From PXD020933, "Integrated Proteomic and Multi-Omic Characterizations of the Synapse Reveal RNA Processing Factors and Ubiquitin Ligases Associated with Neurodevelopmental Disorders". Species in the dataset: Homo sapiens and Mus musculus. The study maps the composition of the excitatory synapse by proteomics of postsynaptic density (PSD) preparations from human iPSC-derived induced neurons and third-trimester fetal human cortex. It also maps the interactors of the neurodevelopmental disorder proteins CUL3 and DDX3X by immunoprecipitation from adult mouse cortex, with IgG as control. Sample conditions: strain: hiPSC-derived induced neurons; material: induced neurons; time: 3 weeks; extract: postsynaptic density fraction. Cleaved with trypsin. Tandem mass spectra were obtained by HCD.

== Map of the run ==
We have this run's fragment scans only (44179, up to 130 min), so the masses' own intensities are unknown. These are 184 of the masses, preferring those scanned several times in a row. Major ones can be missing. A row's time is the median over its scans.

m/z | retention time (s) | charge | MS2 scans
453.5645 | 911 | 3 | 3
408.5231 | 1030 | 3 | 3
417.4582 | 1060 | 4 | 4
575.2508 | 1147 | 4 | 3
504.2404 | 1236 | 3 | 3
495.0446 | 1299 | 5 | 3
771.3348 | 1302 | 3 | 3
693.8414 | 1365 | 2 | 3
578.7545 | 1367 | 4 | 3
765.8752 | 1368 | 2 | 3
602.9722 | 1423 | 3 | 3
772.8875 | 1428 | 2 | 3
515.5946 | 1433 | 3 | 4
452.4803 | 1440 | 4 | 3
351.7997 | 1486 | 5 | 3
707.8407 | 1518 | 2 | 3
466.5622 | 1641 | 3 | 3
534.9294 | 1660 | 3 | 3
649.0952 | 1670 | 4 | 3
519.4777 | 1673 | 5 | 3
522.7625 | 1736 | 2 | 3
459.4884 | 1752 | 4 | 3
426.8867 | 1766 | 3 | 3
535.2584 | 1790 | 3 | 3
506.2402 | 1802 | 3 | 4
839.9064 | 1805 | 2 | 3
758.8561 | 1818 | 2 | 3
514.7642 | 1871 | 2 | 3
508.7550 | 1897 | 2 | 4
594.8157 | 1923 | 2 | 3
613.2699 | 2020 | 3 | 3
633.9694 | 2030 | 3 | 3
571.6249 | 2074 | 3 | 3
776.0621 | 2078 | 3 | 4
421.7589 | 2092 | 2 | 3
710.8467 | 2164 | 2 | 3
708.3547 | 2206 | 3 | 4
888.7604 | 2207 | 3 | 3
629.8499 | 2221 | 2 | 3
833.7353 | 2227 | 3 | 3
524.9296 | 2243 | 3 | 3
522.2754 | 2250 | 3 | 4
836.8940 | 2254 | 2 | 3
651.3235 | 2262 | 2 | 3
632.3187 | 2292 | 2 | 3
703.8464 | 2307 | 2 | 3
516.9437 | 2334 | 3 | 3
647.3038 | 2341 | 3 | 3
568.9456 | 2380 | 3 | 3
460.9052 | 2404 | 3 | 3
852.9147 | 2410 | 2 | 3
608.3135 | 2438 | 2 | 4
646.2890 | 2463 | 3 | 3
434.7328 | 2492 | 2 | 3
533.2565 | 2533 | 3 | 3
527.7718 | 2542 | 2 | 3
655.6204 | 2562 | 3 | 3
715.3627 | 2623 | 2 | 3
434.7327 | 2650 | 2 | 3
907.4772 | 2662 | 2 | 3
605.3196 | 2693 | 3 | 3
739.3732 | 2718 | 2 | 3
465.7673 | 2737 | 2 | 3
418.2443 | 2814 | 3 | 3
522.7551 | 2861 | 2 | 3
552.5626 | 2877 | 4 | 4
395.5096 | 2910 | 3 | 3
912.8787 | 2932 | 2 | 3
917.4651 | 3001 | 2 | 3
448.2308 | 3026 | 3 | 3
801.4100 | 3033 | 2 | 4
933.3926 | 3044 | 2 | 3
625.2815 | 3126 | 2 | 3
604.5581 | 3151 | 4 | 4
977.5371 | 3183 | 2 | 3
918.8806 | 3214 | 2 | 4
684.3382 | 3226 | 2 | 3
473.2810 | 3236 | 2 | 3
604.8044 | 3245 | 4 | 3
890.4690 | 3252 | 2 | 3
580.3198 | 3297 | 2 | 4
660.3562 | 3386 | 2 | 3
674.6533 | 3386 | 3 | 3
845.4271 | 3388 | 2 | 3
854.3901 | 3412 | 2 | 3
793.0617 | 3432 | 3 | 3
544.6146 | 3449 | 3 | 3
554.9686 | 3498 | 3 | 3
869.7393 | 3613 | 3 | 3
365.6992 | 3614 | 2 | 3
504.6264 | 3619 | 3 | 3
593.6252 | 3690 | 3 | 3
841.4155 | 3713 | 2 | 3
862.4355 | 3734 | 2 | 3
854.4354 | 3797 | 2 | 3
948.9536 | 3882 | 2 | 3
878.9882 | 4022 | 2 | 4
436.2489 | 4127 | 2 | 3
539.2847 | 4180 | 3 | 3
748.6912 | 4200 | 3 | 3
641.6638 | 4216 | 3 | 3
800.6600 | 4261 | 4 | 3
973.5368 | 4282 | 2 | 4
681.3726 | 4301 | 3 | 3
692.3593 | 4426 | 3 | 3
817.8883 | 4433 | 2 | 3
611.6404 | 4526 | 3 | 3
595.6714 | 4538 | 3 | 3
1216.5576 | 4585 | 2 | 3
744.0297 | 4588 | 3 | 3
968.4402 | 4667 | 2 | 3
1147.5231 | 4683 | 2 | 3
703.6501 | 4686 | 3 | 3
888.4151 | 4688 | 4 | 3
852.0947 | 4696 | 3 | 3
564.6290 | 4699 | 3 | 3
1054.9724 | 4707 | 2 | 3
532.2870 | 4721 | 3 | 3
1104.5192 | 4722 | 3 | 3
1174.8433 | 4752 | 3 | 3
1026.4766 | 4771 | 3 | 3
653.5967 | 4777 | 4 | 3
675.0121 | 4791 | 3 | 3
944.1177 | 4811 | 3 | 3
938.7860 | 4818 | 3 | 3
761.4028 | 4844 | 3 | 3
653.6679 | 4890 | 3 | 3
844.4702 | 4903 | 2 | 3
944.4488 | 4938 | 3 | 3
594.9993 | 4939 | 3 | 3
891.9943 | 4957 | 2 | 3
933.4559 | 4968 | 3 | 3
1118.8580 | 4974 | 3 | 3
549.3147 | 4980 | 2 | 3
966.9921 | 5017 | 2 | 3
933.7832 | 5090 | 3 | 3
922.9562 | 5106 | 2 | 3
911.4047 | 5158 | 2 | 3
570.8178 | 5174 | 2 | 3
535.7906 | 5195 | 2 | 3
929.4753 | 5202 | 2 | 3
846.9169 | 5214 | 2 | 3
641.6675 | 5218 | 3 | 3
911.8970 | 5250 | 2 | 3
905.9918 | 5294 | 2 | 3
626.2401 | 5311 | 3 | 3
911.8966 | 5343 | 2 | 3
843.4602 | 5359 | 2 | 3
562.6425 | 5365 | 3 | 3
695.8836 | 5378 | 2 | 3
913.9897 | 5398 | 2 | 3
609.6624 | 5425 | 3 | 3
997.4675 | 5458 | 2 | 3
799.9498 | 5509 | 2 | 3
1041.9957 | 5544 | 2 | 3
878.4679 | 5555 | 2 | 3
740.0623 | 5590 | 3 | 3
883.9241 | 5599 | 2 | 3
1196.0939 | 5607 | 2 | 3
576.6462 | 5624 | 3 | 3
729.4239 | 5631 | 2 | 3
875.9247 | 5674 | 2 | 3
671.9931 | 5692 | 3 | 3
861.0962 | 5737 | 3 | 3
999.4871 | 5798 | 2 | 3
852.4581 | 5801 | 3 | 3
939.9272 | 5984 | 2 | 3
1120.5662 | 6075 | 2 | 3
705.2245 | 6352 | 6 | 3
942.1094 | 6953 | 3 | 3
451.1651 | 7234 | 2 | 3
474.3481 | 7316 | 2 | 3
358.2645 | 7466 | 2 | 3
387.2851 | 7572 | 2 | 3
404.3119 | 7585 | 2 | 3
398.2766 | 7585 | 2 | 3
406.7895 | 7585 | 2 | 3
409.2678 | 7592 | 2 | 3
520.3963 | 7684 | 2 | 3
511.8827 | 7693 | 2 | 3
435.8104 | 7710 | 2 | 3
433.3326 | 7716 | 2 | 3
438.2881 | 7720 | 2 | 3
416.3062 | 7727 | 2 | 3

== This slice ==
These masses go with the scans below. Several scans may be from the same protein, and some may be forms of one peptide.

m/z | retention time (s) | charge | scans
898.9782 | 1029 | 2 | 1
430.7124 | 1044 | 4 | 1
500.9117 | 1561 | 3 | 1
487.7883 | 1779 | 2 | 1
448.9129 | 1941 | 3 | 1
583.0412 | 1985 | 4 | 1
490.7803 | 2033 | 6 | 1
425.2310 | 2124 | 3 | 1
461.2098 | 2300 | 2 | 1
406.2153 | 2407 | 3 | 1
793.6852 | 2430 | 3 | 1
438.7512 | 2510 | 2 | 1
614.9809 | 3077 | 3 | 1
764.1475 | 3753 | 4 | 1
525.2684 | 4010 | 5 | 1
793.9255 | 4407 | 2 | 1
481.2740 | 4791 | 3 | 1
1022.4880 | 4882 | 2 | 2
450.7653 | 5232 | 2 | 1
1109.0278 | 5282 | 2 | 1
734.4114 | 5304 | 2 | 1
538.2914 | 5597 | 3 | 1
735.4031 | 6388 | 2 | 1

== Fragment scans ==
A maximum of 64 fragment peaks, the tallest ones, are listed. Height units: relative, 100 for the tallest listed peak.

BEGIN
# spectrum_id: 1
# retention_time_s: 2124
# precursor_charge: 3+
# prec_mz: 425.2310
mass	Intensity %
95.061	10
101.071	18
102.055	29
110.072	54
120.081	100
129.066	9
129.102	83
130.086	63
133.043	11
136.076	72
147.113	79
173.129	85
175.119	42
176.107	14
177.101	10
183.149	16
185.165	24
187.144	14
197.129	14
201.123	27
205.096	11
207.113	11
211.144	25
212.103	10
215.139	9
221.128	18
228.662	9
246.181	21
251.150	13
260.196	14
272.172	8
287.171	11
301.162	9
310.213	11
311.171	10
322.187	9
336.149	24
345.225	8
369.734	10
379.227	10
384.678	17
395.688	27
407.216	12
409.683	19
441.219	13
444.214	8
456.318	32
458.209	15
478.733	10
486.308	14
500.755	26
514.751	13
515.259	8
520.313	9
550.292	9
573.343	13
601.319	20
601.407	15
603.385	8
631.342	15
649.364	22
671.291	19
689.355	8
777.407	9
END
Marked peaks: 101.071 -> Q immonium | 120.081 -> F immonium | 129.102 -> y1-H2O | 130.086 -> y1-NH3 | 147.113 -> y1 | 228.662 -> y4(2+) | 246.181 -> y2 | 310.213 -> internal PLV | 336.149 -> b5(2+) | 409.683 -> b6(2+) | 456.318 -> y4 | 458.209 -> b7(2+) | 514.751 -> b8(2+) | 603.385 -> y5 | 671.291 -> b5
Candidate: C[+39.9949]RKQDFPLVK, 55%

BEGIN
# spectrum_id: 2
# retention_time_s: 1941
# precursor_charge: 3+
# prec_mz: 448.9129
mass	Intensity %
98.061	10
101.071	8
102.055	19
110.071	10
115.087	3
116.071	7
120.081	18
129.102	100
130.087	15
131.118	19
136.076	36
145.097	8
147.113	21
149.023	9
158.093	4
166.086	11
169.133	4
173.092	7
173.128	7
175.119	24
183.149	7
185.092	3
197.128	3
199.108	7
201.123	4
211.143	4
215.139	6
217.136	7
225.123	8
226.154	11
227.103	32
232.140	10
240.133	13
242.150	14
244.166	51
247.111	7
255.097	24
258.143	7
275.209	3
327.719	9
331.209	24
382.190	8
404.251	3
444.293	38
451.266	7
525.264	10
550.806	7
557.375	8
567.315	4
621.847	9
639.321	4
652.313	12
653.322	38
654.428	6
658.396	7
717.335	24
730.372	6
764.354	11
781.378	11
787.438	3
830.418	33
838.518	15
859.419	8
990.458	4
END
Marked peaks: 102.055 -> E immonium | 129.102 -> y1-H2O | 130.087 -> y1-NH3 | 136.076 -> Y immonium | 147.113 -> y1 | 169.133 -> b3-H2O(2+) | 275.209 -> y2 | 404.251 -> y3 | 567.315 -> y4 | 730.372 -> y5 | 859.419 -> y6 | 990.458 -> y7
Candidate: LKIMEYYEKK, 90%

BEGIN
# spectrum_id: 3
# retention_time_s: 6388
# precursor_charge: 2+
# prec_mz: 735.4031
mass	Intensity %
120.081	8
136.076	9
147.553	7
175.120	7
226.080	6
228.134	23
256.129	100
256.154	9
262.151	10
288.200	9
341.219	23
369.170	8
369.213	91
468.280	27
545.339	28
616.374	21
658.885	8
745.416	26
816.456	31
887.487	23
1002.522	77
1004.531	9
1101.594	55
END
Marked peaks: 175.120 -> y1 | 228.134 -> a2 | 256.129 -> b2 | 262.151 -> y2 | 341.219 -> a3 | 369.213 -> b3 | 468.280 -> b4 | 545.339 -> y5 | 616.374 -> y6 | 745.416 -> y7 | 816.456 -> y8 | 887.487 -> y9 | 1002.522 -> y10 | 1101.594 -> y11
Candidate: [+27.9949]-NLLVDAAEAGLLSR, 90%

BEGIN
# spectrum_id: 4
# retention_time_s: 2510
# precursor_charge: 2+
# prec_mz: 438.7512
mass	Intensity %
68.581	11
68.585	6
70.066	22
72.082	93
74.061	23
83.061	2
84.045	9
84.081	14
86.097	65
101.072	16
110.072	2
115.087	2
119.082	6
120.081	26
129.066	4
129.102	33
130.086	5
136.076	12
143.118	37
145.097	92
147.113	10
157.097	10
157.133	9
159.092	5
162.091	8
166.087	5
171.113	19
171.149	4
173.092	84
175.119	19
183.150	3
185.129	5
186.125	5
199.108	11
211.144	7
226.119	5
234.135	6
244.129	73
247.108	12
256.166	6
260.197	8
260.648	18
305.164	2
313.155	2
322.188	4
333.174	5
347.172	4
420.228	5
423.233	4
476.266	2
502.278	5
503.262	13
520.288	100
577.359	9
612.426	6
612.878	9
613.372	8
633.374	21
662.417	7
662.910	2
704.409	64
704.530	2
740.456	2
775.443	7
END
Marked peaks: 70.066 -> P immonium | 74.061 -> a1 | 86.097 -> L/I immonium | 120.081 -> F immonium | 145.097 -> a2 | 157.133 -> internal AL-CO | 171.113 -> internal PT-CO | 173.092 -> b2 | 175.119 -> y1 | 183.150 -> internal LP-CO | 185.129 -> internal AL | 199.108 -> internal PT | 211.144 -> internal LP | 226.119 -> b3-H2O | 244.129 -> b3 | 256.166 -> internal AAL | 260.648 -> y4(2+) | 305.164 -> y2-NH3 | 322.188 -> y2 | 423.233 -> y3 | 502.278 -> y4-H2O | 503.262 -> y4-NH3 | 520.288 -> y4 | 633.374 -> y5 | 704.409 -> y6 | 775.443 -> y7
Candidate: TAALPTFR, 99%

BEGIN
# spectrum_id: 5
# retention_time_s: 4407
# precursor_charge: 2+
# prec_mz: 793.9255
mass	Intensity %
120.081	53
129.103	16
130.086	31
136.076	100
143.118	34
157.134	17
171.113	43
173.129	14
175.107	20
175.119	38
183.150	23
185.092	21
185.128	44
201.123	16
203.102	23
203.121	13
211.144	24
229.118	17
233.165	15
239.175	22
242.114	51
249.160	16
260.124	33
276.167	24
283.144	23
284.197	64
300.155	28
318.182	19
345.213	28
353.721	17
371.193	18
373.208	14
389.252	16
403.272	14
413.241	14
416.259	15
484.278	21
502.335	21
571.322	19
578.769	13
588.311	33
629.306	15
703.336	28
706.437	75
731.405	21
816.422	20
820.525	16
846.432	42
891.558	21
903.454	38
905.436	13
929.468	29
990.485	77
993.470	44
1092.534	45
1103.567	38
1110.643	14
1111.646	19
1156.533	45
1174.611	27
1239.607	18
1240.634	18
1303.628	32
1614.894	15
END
Marked peaks: 157.134 -> a2 | 175.119 -> y1 | 185.128 -> b2 | 284.197 -> b3 | 300.155 -> internal AVE | 371.193 -> internal AVEA | 413.241 -> b4 | 416.259 -> y4 | 484.278 -> b5 | 588.311 -> y6 | 703.336 -> y7 | 816.422 -> y8 | 903.454 -> y9 | 990.485 -> y10 | 1103.567 -> y11 | 1174.611 -> y12
Candidate: LAVEALSSLDGDLAGR, 99%
Another precursor seems to contribute: IGLFYM[+15.9949]DNDLITR, 2+, precursor 793.89. Ions: 171.113 -> b2 | 276.167 -> y2 | 389.252 -> y3 | 502.335 -> y4 | 731.405 -> y6 | 846.432 -> y7 | 993.470 -> y8 | 1156.533 -> y9

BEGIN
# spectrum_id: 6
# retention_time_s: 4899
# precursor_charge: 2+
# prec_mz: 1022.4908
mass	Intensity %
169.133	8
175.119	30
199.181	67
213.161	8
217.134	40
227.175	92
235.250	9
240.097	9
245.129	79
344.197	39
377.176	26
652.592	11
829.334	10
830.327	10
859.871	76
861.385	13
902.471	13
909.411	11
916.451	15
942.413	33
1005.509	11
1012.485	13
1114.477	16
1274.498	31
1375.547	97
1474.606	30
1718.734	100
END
Marked peaks: 175.119 -> y1 | 199.181 -> a2 | 213.161 -> internal IV | 217.134 -> internal PF-CO | 227.175 -> b2 | 245.129 -> internal PF | 344.197 -> internal VPF | 377.176 -> y3 | 829.334 -> y7 | 859.871 -> y15(2+) | 909.411 -> y16(2+) | 942.413 -> y8 | 1114.477 -> y10 | 1274.498 -> y11 | 1375.547 -> y12 | 1474.606 -> y13 | 1718.734 -> y15
Candidate: IIVPFVTC[+57.0215]GDLSSYDSDR, 99%

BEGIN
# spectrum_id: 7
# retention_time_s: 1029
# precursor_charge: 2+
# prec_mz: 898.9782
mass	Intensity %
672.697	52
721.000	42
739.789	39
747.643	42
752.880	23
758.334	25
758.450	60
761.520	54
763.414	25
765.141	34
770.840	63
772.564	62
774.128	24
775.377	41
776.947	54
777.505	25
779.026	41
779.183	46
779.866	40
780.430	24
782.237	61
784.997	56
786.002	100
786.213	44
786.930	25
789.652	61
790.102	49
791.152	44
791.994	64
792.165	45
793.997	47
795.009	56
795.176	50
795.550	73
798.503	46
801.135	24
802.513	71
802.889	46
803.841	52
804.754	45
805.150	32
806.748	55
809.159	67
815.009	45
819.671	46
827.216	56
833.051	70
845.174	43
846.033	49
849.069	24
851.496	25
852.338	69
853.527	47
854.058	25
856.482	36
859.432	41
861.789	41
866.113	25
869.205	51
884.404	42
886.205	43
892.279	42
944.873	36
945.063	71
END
Marked peaks: no assignments
Candidate: unidentified

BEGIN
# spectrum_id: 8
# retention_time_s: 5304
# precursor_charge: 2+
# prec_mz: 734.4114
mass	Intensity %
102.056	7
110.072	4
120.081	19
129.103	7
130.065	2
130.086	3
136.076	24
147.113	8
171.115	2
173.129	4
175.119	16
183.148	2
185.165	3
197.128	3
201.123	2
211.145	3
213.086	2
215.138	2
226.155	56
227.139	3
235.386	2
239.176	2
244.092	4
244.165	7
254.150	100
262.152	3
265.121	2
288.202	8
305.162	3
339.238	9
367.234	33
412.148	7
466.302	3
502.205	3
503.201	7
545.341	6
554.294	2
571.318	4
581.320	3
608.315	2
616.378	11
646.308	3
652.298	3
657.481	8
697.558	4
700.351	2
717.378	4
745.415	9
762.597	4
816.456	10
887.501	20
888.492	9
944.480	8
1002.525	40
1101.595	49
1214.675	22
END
Compared with scan 3, this peptide measures about 1.98 Da lighter. Recurring here: that scan's y2, y5, y6, y7, y8, y9, y10 and y11. Moved by the same mass: scan 3's b2 to 254.150, b3 to 367.234, b4 to 466.302.
Marked peaks: 102.056 -> E immonium | 171.115 -> internal GL | 173.129 -> internal LS-CO | 175.119 -> y1 | 201.123 -> internal LS | 226.155 -> a2 | 254.150 -> b2 | 262.152 -> y2 | 339.238 -> a3 | 367.234 -> b3 | 466.302 -> b4 | 545.341 -> y5 | 616.378 -> y6 | 745.415 -> y7 | 816.456 -> y8 | 887.501 -> y9 | 1002.525 -> y10 | 1101.595 -> y11 | 1214.675 -> y12
Candidate: [+26.0157]-NLLVDAAEAGLLSR, 85%

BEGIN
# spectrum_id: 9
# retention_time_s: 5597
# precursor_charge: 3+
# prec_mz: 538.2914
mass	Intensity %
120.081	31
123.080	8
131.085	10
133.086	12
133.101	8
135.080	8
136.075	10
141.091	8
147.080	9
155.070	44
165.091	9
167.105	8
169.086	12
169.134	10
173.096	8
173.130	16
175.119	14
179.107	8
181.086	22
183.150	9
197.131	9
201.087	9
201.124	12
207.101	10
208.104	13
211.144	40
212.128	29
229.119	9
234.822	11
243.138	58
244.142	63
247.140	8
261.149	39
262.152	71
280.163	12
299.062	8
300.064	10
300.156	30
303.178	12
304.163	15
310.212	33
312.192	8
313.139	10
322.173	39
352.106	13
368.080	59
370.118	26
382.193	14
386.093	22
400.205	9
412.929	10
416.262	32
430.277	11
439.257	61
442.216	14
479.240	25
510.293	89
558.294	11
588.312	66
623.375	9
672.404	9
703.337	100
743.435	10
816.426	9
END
Compared with scan 5, this peptide measures about 26.02 Da heavier. Shared peaks include scan 5's y1, y4, y6, y7 and y8. Shifted by that mass: scan 5's b2 to 211.144, b3 to 310.212, b4 to 439.257, b5 to 510.293.
Marked peaks: 175.119 -> y1 | 183.150 -> a2 | 211.144 -> b2 | 300.156 -> internal AVE | 303.178 -> y3 | 310.212 -> b3 | 400.205 -> y8-NH3(2+) | 416.262 -> y4 | 439.257 -> b4 | 510.293 -> b5 | 588.312 -> y6 | 623.375 -> b6 | 703.337 -> y7 | 816.426 -> y8
Candidate: [+26.0157]-LAVEALSSLDGDLAGR, 90%

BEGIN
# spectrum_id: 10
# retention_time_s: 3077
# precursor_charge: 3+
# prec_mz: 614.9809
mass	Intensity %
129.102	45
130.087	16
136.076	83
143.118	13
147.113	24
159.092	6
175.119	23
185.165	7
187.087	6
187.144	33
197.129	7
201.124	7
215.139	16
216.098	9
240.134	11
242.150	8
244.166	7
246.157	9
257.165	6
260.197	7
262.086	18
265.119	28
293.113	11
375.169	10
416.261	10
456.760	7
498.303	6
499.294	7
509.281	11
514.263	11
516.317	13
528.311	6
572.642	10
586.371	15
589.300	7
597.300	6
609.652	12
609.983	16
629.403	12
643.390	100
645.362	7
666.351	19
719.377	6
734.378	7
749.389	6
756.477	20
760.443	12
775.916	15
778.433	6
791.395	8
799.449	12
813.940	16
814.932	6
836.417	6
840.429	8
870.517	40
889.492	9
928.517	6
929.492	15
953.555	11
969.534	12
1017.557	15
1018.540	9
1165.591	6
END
Marked peaks: 129.102 -> y1-H2O | 130.087 -> y1-NH3 | 136.076 -> Y immonium | 147.113 -> y1 | 260.197 -> y2 | 265.119 -> a2 | 293.113 -> b2 | 498.303 -> y4-H2O | 499.294 -> y4-NH3 | 516.317 -> y4 | 629.403 -> y5 | 760.443 -> y6 | 775.916 -> y12(2+) | 840.429 -> y13(2+) | 889.492 -> y7 | 1018.540 -> y8 | 1165.591 -> y9
Candidate: YEKEKFEEMIQQIK, 99%

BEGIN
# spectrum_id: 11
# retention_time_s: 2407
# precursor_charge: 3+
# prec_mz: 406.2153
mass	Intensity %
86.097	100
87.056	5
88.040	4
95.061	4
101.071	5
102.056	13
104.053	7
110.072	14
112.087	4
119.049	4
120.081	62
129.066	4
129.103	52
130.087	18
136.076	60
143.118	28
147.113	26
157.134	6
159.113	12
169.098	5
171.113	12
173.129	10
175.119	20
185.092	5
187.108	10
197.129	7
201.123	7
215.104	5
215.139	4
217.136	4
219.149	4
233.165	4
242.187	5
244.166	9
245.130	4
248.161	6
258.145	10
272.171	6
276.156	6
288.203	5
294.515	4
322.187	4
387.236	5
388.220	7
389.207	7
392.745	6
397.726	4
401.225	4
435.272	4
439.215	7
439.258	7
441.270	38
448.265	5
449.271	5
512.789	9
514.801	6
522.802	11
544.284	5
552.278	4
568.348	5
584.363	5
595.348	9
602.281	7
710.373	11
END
Against scan 2, this peptide measures about 128.09 Da lighter. Shared peaks include that scan's y1. Moved by the same mass: scan 2's y3 to 276.156 (y2 here), y4 to 439.215 (y3 here), y5 to 602.281 (y4 here).
Marked peaks: 86.097 -> L/I immonium | 102.056 -> E immonium | 104.053 -> M immonium | 129.103 -> y1-H2O | 130.087 -> y1-NH3 | 136.076 -> Y immonium | 147.113 -> y1 | 242.187 -> b2 | 258.145 -> y2-H2O | 276.156 -> y2 | 439.215 -> y3 | 552.278 -> y8(2+) | 602.281 -> y4
Candidate: LKIMEYYEK, 99%

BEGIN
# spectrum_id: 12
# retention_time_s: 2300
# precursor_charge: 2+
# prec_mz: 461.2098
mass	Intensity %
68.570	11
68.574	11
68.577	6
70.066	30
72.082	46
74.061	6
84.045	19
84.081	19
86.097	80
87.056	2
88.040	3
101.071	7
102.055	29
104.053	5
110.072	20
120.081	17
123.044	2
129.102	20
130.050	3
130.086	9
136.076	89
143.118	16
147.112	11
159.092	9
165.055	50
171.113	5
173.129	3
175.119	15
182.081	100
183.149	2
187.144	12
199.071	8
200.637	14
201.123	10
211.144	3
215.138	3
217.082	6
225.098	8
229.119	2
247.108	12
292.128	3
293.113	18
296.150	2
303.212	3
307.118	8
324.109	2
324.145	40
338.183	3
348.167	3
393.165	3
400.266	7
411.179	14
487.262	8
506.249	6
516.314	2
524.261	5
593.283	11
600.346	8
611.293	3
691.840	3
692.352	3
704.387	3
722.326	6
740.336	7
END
Marked peaks: 84.045 -> E-H2O immonium | 86.097 -> L/I immonium | 102.055 -> E immonium | 110.072 -> H immonium | 136.076 -> Y immonium | 159.092 -> W immonium | 173.129 -> internal SL-CO | 182.081 -> y1 | 199.071 -> internal SE-H2O | 201.123 -> internal SL | 217.082 -> internal SE | 225.098 -> internal HS | 293.113 -> y2-H2O | 296.150 -> a2 | 324.145 -> b2 | 338.183 -> internal HSL | 393.165 -> b3-H2O | 411.179 -> b3 | 506.249 -> b4-H2O | 524.261 -> b4 | 593.283 -> b5-H2O | 611.293 -> b5 | 722.326 -> b6-H2O | 740.336 -> b6
Candidate: WHSLSEY, 98%

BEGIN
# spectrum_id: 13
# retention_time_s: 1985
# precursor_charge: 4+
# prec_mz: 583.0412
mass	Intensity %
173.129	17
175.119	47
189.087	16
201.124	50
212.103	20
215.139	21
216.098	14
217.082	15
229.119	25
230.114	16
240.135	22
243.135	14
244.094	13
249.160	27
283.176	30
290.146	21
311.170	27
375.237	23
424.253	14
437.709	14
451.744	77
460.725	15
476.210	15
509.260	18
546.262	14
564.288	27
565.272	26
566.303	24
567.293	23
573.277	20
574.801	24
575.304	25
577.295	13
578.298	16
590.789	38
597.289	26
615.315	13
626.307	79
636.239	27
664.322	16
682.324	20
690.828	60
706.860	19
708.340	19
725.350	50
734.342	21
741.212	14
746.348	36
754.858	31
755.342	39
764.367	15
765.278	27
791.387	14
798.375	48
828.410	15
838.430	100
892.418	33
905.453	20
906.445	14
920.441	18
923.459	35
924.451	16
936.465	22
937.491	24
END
Marked peaks: 175.119 -> y1 | 201.124 -> a2 | 229.119 -> b2 | 311.170 -> b5(2+) | 375.237 -> y3 | 451.744 -> y7(2+) | 509.260 -> y8(2+) | 590.789 -> y9(2+) | 626.307 -> y10(2+) | 682.324 -> y11-NH3(2+) | 690.828 -> y11(2+) | 746.348 -> y12-NH3(2+) | 754.858 -> y12(2+) | 798.375 -> y13(2+) | 905.453 -> y15(2+) | 920.441 -> b15(2+)
Candidate: VEKYTISQEAYDQRQDTVR, 99%

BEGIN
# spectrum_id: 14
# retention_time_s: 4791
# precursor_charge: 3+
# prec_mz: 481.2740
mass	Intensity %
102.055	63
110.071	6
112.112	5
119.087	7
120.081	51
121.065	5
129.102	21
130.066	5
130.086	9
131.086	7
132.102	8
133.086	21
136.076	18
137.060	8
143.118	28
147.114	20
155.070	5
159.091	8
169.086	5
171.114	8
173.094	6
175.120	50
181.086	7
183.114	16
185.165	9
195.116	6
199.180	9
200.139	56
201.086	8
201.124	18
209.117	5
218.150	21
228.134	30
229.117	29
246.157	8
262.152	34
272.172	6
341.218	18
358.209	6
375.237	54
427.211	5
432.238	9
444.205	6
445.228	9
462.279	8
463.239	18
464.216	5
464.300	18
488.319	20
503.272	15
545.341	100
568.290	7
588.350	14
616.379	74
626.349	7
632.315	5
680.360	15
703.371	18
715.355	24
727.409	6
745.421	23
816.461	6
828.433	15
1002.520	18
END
Relative to scan 8, this peptide measures about 26.01 Da lighter. The peaks in common include scan 8's y1, y2, y5, y6, y7, y8 and y10. Shifted by that mass: scan 8's b3 to 341.218.
Marked peaks: 102.055 -> E immonium | 143.118 -> internal GL-CO | 171.114 -> internal GL | 173.094 -> internal AE-CO | 175.120 -> y1 | 183.114 -> internal LS-H2O | 200.139 -> a2 | 201.086 -> internal AE | 201.124 -> internal LS | 228.134 -> b2 | 262.152 -> y2 | 341.218 -> b3 | 358.209 -> y3-NH3 | 375.237 -> y3 | 488.319 -> y4 | 545.341 -> y5 | 616.379 -> y6 | 626.349 -> b6 | 680.360 -> b7-NH3 | 727.409 -> y7-H2O | 745.421 -> y7 | 816.461 -> y8 | 1002.520 -> y10
Candidate: NLLVDAAEAGLLSR, 99%

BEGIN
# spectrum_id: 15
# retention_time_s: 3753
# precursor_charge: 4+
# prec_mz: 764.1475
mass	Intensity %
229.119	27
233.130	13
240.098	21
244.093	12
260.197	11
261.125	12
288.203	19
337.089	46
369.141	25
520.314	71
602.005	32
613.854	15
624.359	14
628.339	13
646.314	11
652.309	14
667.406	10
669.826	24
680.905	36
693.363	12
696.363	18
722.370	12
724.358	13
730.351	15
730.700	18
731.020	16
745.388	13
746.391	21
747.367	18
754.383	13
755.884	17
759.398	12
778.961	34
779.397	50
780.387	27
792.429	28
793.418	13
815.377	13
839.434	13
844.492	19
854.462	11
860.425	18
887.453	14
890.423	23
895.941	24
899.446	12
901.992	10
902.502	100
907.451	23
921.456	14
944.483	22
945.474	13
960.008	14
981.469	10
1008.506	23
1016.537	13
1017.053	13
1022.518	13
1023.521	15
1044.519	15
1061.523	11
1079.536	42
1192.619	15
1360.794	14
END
Marked peaks: 260.197 -> y2 | 520.314 -> y4 | 624.359 -> b12(2+) | 680.905 -> b13(2+) | 722.370 -> y6 | 778.961 -> b15(2+) | 779.397 -> y7 | 844.492 -> b16(2+) | 890.423 -> y8-NH3 | 901.992 -> b17(2+) | 907.451 -> y8 | 1008.506 -> y9 | 1360.794 -> b13
Candidate: KALVVTIQEAHGLPVMDDQTQGSDPYIK, 90%

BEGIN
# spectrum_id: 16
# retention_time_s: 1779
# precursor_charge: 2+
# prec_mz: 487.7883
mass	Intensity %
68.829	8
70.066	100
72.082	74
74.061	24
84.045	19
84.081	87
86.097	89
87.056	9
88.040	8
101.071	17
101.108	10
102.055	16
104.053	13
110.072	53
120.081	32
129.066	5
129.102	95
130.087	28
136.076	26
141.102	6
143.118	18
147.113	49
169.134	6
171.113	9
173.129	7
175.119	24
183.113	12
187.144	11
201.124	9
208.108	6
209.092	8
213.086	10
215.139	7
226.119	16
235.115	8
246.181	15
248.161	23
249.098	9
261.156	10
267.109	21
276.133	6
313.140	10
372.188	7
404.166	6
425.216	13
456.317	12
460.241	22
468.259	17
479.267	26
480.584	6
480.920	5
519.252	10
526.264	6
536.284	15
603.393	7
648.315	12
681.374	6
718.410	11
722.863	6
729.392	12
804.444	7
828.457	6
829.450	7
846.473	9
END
Marked peaks: 70.066 -> P immonium | 72.082 -> V immonium | 84.045 -> Q-NH3 immonium | 84.081 -> K-NH3 immonium | 86.097 -> L/I immonium | 88.040 -> D immonium | 101.071 -> Q immonium | 101.108 -> a1 | 120.081 -> F immonium | 129.102 -> y1-H2O | 130.087 -> y1-NH3 | 147.113 -> y1 | 246.181 -> y2 | 372.188 -> b3 | 456.317 -> y4 | 479.267 -> prec-NH3(2+) | 519.252 -> b4 | 603.393 -> y5 | 718.410 -> y6 | 729.392 -> b6 | 828.457 -> b7 | 829.450 -> y7-NH3 | 846.473 -> y7
Candidate: KQDFPLVK, 99%

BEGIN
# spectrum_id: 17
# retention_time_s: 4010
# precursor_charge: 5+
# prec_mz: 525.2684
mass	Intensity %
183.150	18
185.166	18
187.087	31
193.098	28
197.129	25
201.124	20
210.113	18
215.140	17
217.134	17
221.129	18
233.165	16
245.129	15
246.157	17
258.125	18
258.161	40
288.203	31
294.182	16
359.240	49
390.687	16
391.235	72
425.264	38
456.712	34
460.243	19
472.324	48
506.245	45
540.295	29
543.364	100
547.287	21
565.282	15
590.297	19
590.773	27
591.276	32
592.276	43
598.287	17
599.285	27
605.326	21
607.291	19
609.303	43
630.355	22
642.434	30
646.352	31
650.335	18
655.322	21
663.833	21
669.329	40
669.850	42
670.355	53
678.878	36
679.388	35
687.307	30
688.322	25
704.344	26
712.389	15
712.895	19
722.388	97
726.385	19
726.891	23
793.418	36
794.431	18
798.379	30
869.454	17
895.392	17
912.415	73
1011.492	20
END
Marked peaks: 288.203 -> y2 | 390.687 -> y6-H2O(2+) | 425.264 -> y3 | 456.712 -> y7(2+) | 506.245 -> y8(2+) | 540.295 -> y4 | 590.773 -> y9-NH3(2+) | 591.276 -> y9-NH3(2+)+i | 598.287 -> b10-H2O(2+) | 599.285 -> y9(2+) | 607.291 -> b10(2+) | 655.322 -> b11-NH3(2+) | 663.833 -> b11(2+) | 669.329 -> y5 | 798.379 -> y6 | 895.392 -> y7-NH3 | 912.415 -> y7 | 1011.492 -> y8
Candidate: GIWHNDNKTFLVWVNEEDHLR, 90%

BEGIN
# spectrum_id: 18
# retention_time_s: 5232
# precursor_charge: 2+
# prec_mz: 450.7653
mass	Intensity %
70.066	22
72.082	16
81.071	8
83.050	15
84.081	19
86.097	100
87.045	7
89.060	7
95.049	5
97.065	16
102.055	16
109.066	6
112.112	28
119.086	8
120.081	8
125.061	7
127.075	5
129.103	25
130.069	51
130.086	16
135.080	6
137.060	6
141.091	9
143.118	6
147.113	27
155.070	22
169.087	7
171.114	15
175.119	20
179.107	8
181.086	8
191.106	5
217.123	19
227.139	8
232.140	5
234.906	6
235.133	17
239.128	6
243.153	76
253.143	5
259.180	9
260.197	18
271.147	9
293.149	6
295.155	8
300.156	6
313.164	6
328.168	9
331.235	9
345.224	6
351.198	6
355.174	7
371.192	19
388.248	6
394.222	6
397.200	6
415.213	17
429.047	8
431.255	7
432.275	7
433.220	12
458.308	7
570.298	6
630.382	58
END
Marked peaks: 84.081 -> K-NH3 immonium | 86.097 -> L/I immonium | 102.055 -> E immonium | 112.112 -> a1 | 129.103 -> y1-H2O | 130.086 -> y1-NH3 | 147.113 -> y1 | 243.153 -> a2 | 260.197 -> y2 | 271.147 -> b2 | 300.156 -> internal GLE | 328.168 -> b3 | 331.235 -> y3 | 371.192 -> internal GLEA | 570.298 -> b5 | 630.382 -> y6
Candidate: [+26.0157]-LMGLEALK, 75%

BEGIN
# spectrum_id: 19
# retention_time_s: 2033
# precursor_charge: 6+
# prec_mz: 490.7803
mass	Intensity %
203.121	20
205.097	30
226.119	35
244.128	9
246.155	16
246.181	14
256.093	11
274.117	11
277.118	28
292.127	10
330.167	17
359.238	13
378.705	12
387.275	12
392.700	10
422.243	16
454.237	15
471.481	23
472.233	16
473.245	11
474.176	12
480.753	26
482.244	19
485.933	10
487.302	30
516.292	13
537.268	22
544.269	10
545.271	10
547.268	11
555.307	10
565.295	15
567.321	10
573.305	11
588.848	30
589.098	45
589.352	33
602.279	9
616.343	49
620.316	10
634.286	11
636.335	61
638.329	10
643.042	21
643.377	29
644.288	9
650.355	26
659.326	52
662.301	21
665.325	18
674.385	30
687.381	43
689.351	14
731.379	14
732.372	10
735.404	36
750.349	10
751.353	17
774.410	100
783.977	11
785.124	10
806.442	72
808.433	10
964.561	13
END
Marked peaks: 330.167 -> y5(2+) | 474.176 -> b5 | 544.269 -> y4-H2O | 545.271 -> y4-H2O+i | 555.307 -> y9(2+) | 643.042 -> y16(3+) | 643.377 -> y16(3+)+i | 659.326 -> y5
Candidate: AEGTDIPTVKPLKPRPEPPKKPSNWR isolated at M+1, 40%

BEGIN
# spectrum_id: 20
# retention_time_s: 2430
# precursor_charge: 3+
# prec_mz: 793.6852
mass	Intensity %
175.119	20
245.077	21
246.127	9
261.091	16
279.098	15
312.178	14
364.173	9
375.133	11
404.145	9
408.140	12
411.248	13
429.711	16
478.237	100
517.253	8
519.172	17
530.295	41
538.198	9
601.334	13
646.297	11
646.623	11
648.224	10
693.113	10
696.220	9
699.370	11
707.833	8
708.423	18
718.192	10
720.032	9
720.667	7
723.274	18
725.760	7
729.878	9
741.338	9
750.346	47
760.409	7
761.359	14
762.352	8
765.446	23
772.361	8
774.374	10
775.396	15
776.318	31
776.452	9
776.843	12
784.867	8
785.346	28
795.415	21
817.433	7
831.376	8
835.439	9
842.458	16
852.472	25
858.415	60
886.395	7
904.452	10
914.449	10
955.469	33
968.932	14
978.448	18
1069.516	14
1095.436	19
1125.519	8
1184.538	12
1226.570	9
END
Marked peaks: 429.711 -> y9(2+) | 478.237 -> y10(2+) | 530.295 -> y6 | 601.334 -> y7 | 761.359 -> y8 | 858.415 -> y9 | 955.469 -> y10 | 1069.516 -> y12 | 1184.538 -> y13
Candidate: [+43.0058]-AM[+15.9949]NYNAKDEVDGGPPC[+57.0215]APGGTAK, 35%

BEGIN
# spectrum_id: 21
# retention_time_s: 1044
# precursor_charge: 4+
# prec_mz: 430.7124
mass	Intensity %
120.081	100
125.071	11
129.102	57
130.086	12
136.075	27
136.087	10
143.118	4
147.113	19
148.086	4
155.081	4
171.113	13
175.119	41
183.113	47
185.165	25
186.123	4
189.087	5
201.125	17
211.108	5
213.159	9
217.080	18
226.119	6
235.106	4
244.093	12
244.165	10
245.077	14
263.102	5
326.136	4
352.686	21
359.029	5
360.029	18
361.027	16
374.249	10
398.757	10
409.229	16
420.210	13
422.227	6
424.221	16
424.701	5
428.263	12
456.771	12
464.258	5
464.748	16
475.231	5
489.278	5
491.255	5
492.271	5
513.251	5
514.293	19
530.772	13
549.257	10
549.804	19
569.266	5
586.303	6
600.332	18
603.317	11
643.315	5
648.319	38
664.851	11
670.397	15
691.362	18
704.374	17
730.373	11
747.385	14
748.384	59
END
Marked peaks: 120.081 -> F immonium | 175.119 -> y1 | 186.123 -> y3(2+) | 235.106 -> a2 | 263.102 -> b2 | 428.263 -> y4 | 456.771 -> y9(2+) | 514.293 -> y10(2+) | 549.804 -> y11(2+) | 600.332 -> y12(2+) | 664.851 -> y13(2+) | 670.397 -> y7
Candidate: FDEETAN[+0.9840]NKGGKGPVR, 90% / FDEETANN[+0.9840]KGGKGPVR, 5%
The peaks do not settle the modification site.

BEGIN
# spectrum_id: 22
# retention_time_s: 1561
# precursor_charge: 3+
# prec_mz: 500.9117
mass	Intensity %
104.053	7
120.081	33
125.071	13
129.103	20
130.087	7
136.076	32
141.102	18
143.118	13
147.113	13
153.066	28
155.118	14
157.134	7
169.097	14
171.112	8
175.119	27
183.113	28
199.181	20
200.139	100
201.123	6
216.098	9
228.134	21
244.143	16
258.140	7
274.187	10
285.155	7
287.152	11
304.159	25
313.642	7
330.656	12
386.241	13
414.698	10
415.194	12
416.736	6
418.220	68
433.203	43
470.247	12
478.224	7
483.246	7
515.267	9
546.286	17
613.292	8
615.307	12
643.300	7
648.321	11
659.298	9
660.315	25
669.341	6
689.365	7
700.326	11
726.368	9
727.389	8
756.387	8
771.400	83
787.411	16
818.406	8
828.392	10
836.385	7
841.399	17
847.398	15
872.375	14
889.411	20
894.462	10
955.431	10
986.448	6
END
Marked peaks: 120.081 -> F immonium | 175.119 -> y1 | 258.140 -> b4(2+) | 287.152 -> b2-NH3 | 304.159 -> y2 | 415.194 -> y3-H2O | 418.220 -> b3 | 433.203 -> y3 | 478.224 -> b9(2+) | 515.267 -> b4 | 546.286 -> y4 | 643.300 -> y5-NH3 | 669.341 -> b6 | 726.368 -> b7 | 841.399 -> b8 | 872.375 -> y8-NH3 | 889.411 -> y8 | 955.431 -> b9 | 986.448 -> y9
Candidate: FRNPPGGDNLEER, 99%
Another precursor seems to contribute: NIGVDNPAAK, 2+, precursor 499.77. Ions: 147.113 -> y1 | 228.134 -> b2 | 285.155 -> b3 | 386.241 -> y4 | 613.292 -> b6 | 615.307 -> y6 | 771.400 -> y8

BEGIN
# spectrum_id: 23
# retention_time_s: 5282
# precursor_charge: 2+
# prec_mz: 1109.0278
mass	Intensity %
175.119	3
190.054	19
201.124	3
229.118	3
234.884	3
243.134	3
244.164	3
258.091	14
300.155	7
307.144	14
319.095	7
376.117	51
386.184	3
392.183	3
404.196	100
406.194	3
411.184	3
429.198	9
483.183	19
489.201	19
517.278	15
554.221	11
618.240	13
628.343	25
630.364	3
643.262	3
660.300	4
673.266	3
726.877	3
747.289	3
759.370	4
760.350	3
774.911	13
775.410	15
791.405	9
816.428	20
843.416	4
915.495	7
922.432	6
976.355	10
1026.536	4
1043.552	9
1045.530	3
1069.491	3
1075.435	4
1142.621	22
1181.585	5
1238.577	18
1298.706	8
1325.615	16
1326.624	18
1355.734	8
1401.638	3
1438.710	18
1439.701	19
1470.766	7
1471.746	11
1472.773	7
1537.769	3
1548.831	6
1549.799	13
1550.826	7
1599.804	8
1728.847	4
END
Marked peaks: 300.155 -> internal EGL | 307.144 -> y2 | 386.184 -> y3-H2O | 404.196 -> y3 | 429.198 -> internal EGLE | 517.278 -> y4 | 630.364 -> y5 | 726.877 -> y14-NH3(2+) | 791.405 -> y15-NH3(2+) | 816.428 -> y7 | 915.495 -> y8 | 1026.536 -> y9-NH3 | 1043.552 -> y9 | 1075.435 -> b10 | 1142.621 -> y10 | 1298.706 -> y12 | 1355.734 -> y13 | 1401.638 -> b13
Candidate: [+43.0058]-M[+15.9949]EGLEENGGVVQVGELLPC[+57.0215]K, 85%

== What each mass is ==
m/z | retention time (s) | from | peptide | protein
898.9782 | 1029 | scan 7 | unassigned | -
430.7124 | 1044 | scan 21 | FDEETAN[+0.9840]NKGGKGPVR (site uncertain) | TMOD2
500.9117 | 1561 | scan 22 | FRNPPGGDNLEER | TMEM30A
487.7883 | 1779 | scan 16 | KQDFPLVK | ATP6V1E1
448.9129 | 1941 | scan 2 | LKIMEYYEKK | ATP6V1E1 (or a close relative)
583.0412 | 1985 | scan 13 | VEKYTISQEAYDQRQDTVR | TBCB
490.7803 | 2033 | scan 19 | AEGTDIPTVKPLKPRPEPPKKPSNWR isolated at M+1 (only a guess) | ZC2HC1A, if the peptide is right
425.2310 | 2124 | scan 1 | C[+39.9949]RKQDFPLVK (uncertain) | ATP6V1E1, if the peptide is right
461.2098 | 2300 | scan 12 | WHSLSEY | SYT11
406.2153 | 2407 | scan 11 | LKIMEYYEK | ATP6V1E1 (or a close relative)
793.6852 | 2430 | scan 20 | [+43.0058]-AM[+15.9949]NYNAKDEVDGGPPC[+57.0215]APGGTAK (only a guess) | TMEM30A, if the peptide is right
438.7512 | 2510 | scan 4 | TAALPTFR | TMEM30A (or a close relative)
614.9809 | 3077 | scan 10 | YEKEKFEEMIQQIK | CCT5
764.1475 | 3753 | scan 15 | KALVVTIQEAHGLPVMDDQTQGSDPYIK | SYT11
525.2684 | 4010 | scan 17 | GIWHNDNKTFLVWVNEEDHLR | CKB
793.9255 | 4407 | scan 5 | LAVEALSSLDGDLAGR | CKB
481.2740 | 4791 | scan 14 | NLLVDAAEAGLLSR | SYT11
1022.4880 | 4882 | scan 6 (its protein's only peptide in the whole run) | IIVPFVTC[+57.0215]GDLSSYDSDR | FTSJ1 (rests on one peptide)
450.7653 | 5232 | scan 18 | [+26.0157]-LMGLEALK (uncertain) | CCT5, if the peptide is right
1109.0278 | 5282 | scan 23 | [+43.0058]-M[+15.9949]EGLEENGGVVQVGELLPC[+57.0215]K | ZC2HC1A
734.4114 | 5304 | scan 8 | [+26.0157]-NLLVDAAEAGLLSR | SYT11
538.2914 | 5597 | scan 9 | [+26.0157]-LAVEALSSLDGDLAGR | CKB
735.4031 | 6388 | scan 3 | [+27.9949]-NLLVDAAEAGLLSR | SYT11

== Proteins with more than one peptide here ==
- Scans 2, 11 and 16: 3 peptides of V-type proton ATPase subunit E 1 (ATP6V1E1, P36543). These scans cover residues 51-60 and 138-145 of its 226 residues. 2 of the peptides could also come from a close relative. Scan 1 may belong here too.
- Scans 3, 8, 12, 14 and 15: 3 peptides of Synaptotagmin-11 (SYT11, Q9BT88). These scans cover residues 93-106, 172-199 and 425-431 of its 431 residues.
- Scans 4 and 22: 2 peptides of Cell cycle control protein 50A (TMEM30A, Q9NV96). These scans cover residues 214-226 and 263-270 of its 361 residues. 1 of the peptides could also come from a close relative. Scan 20 may belong here too.
- Scans 5, 9 and 17: 2 peptides of Creatine kinase B-type (CKB, P12277). These scans cover residues 157-172 and 216-236 of its 381 residues.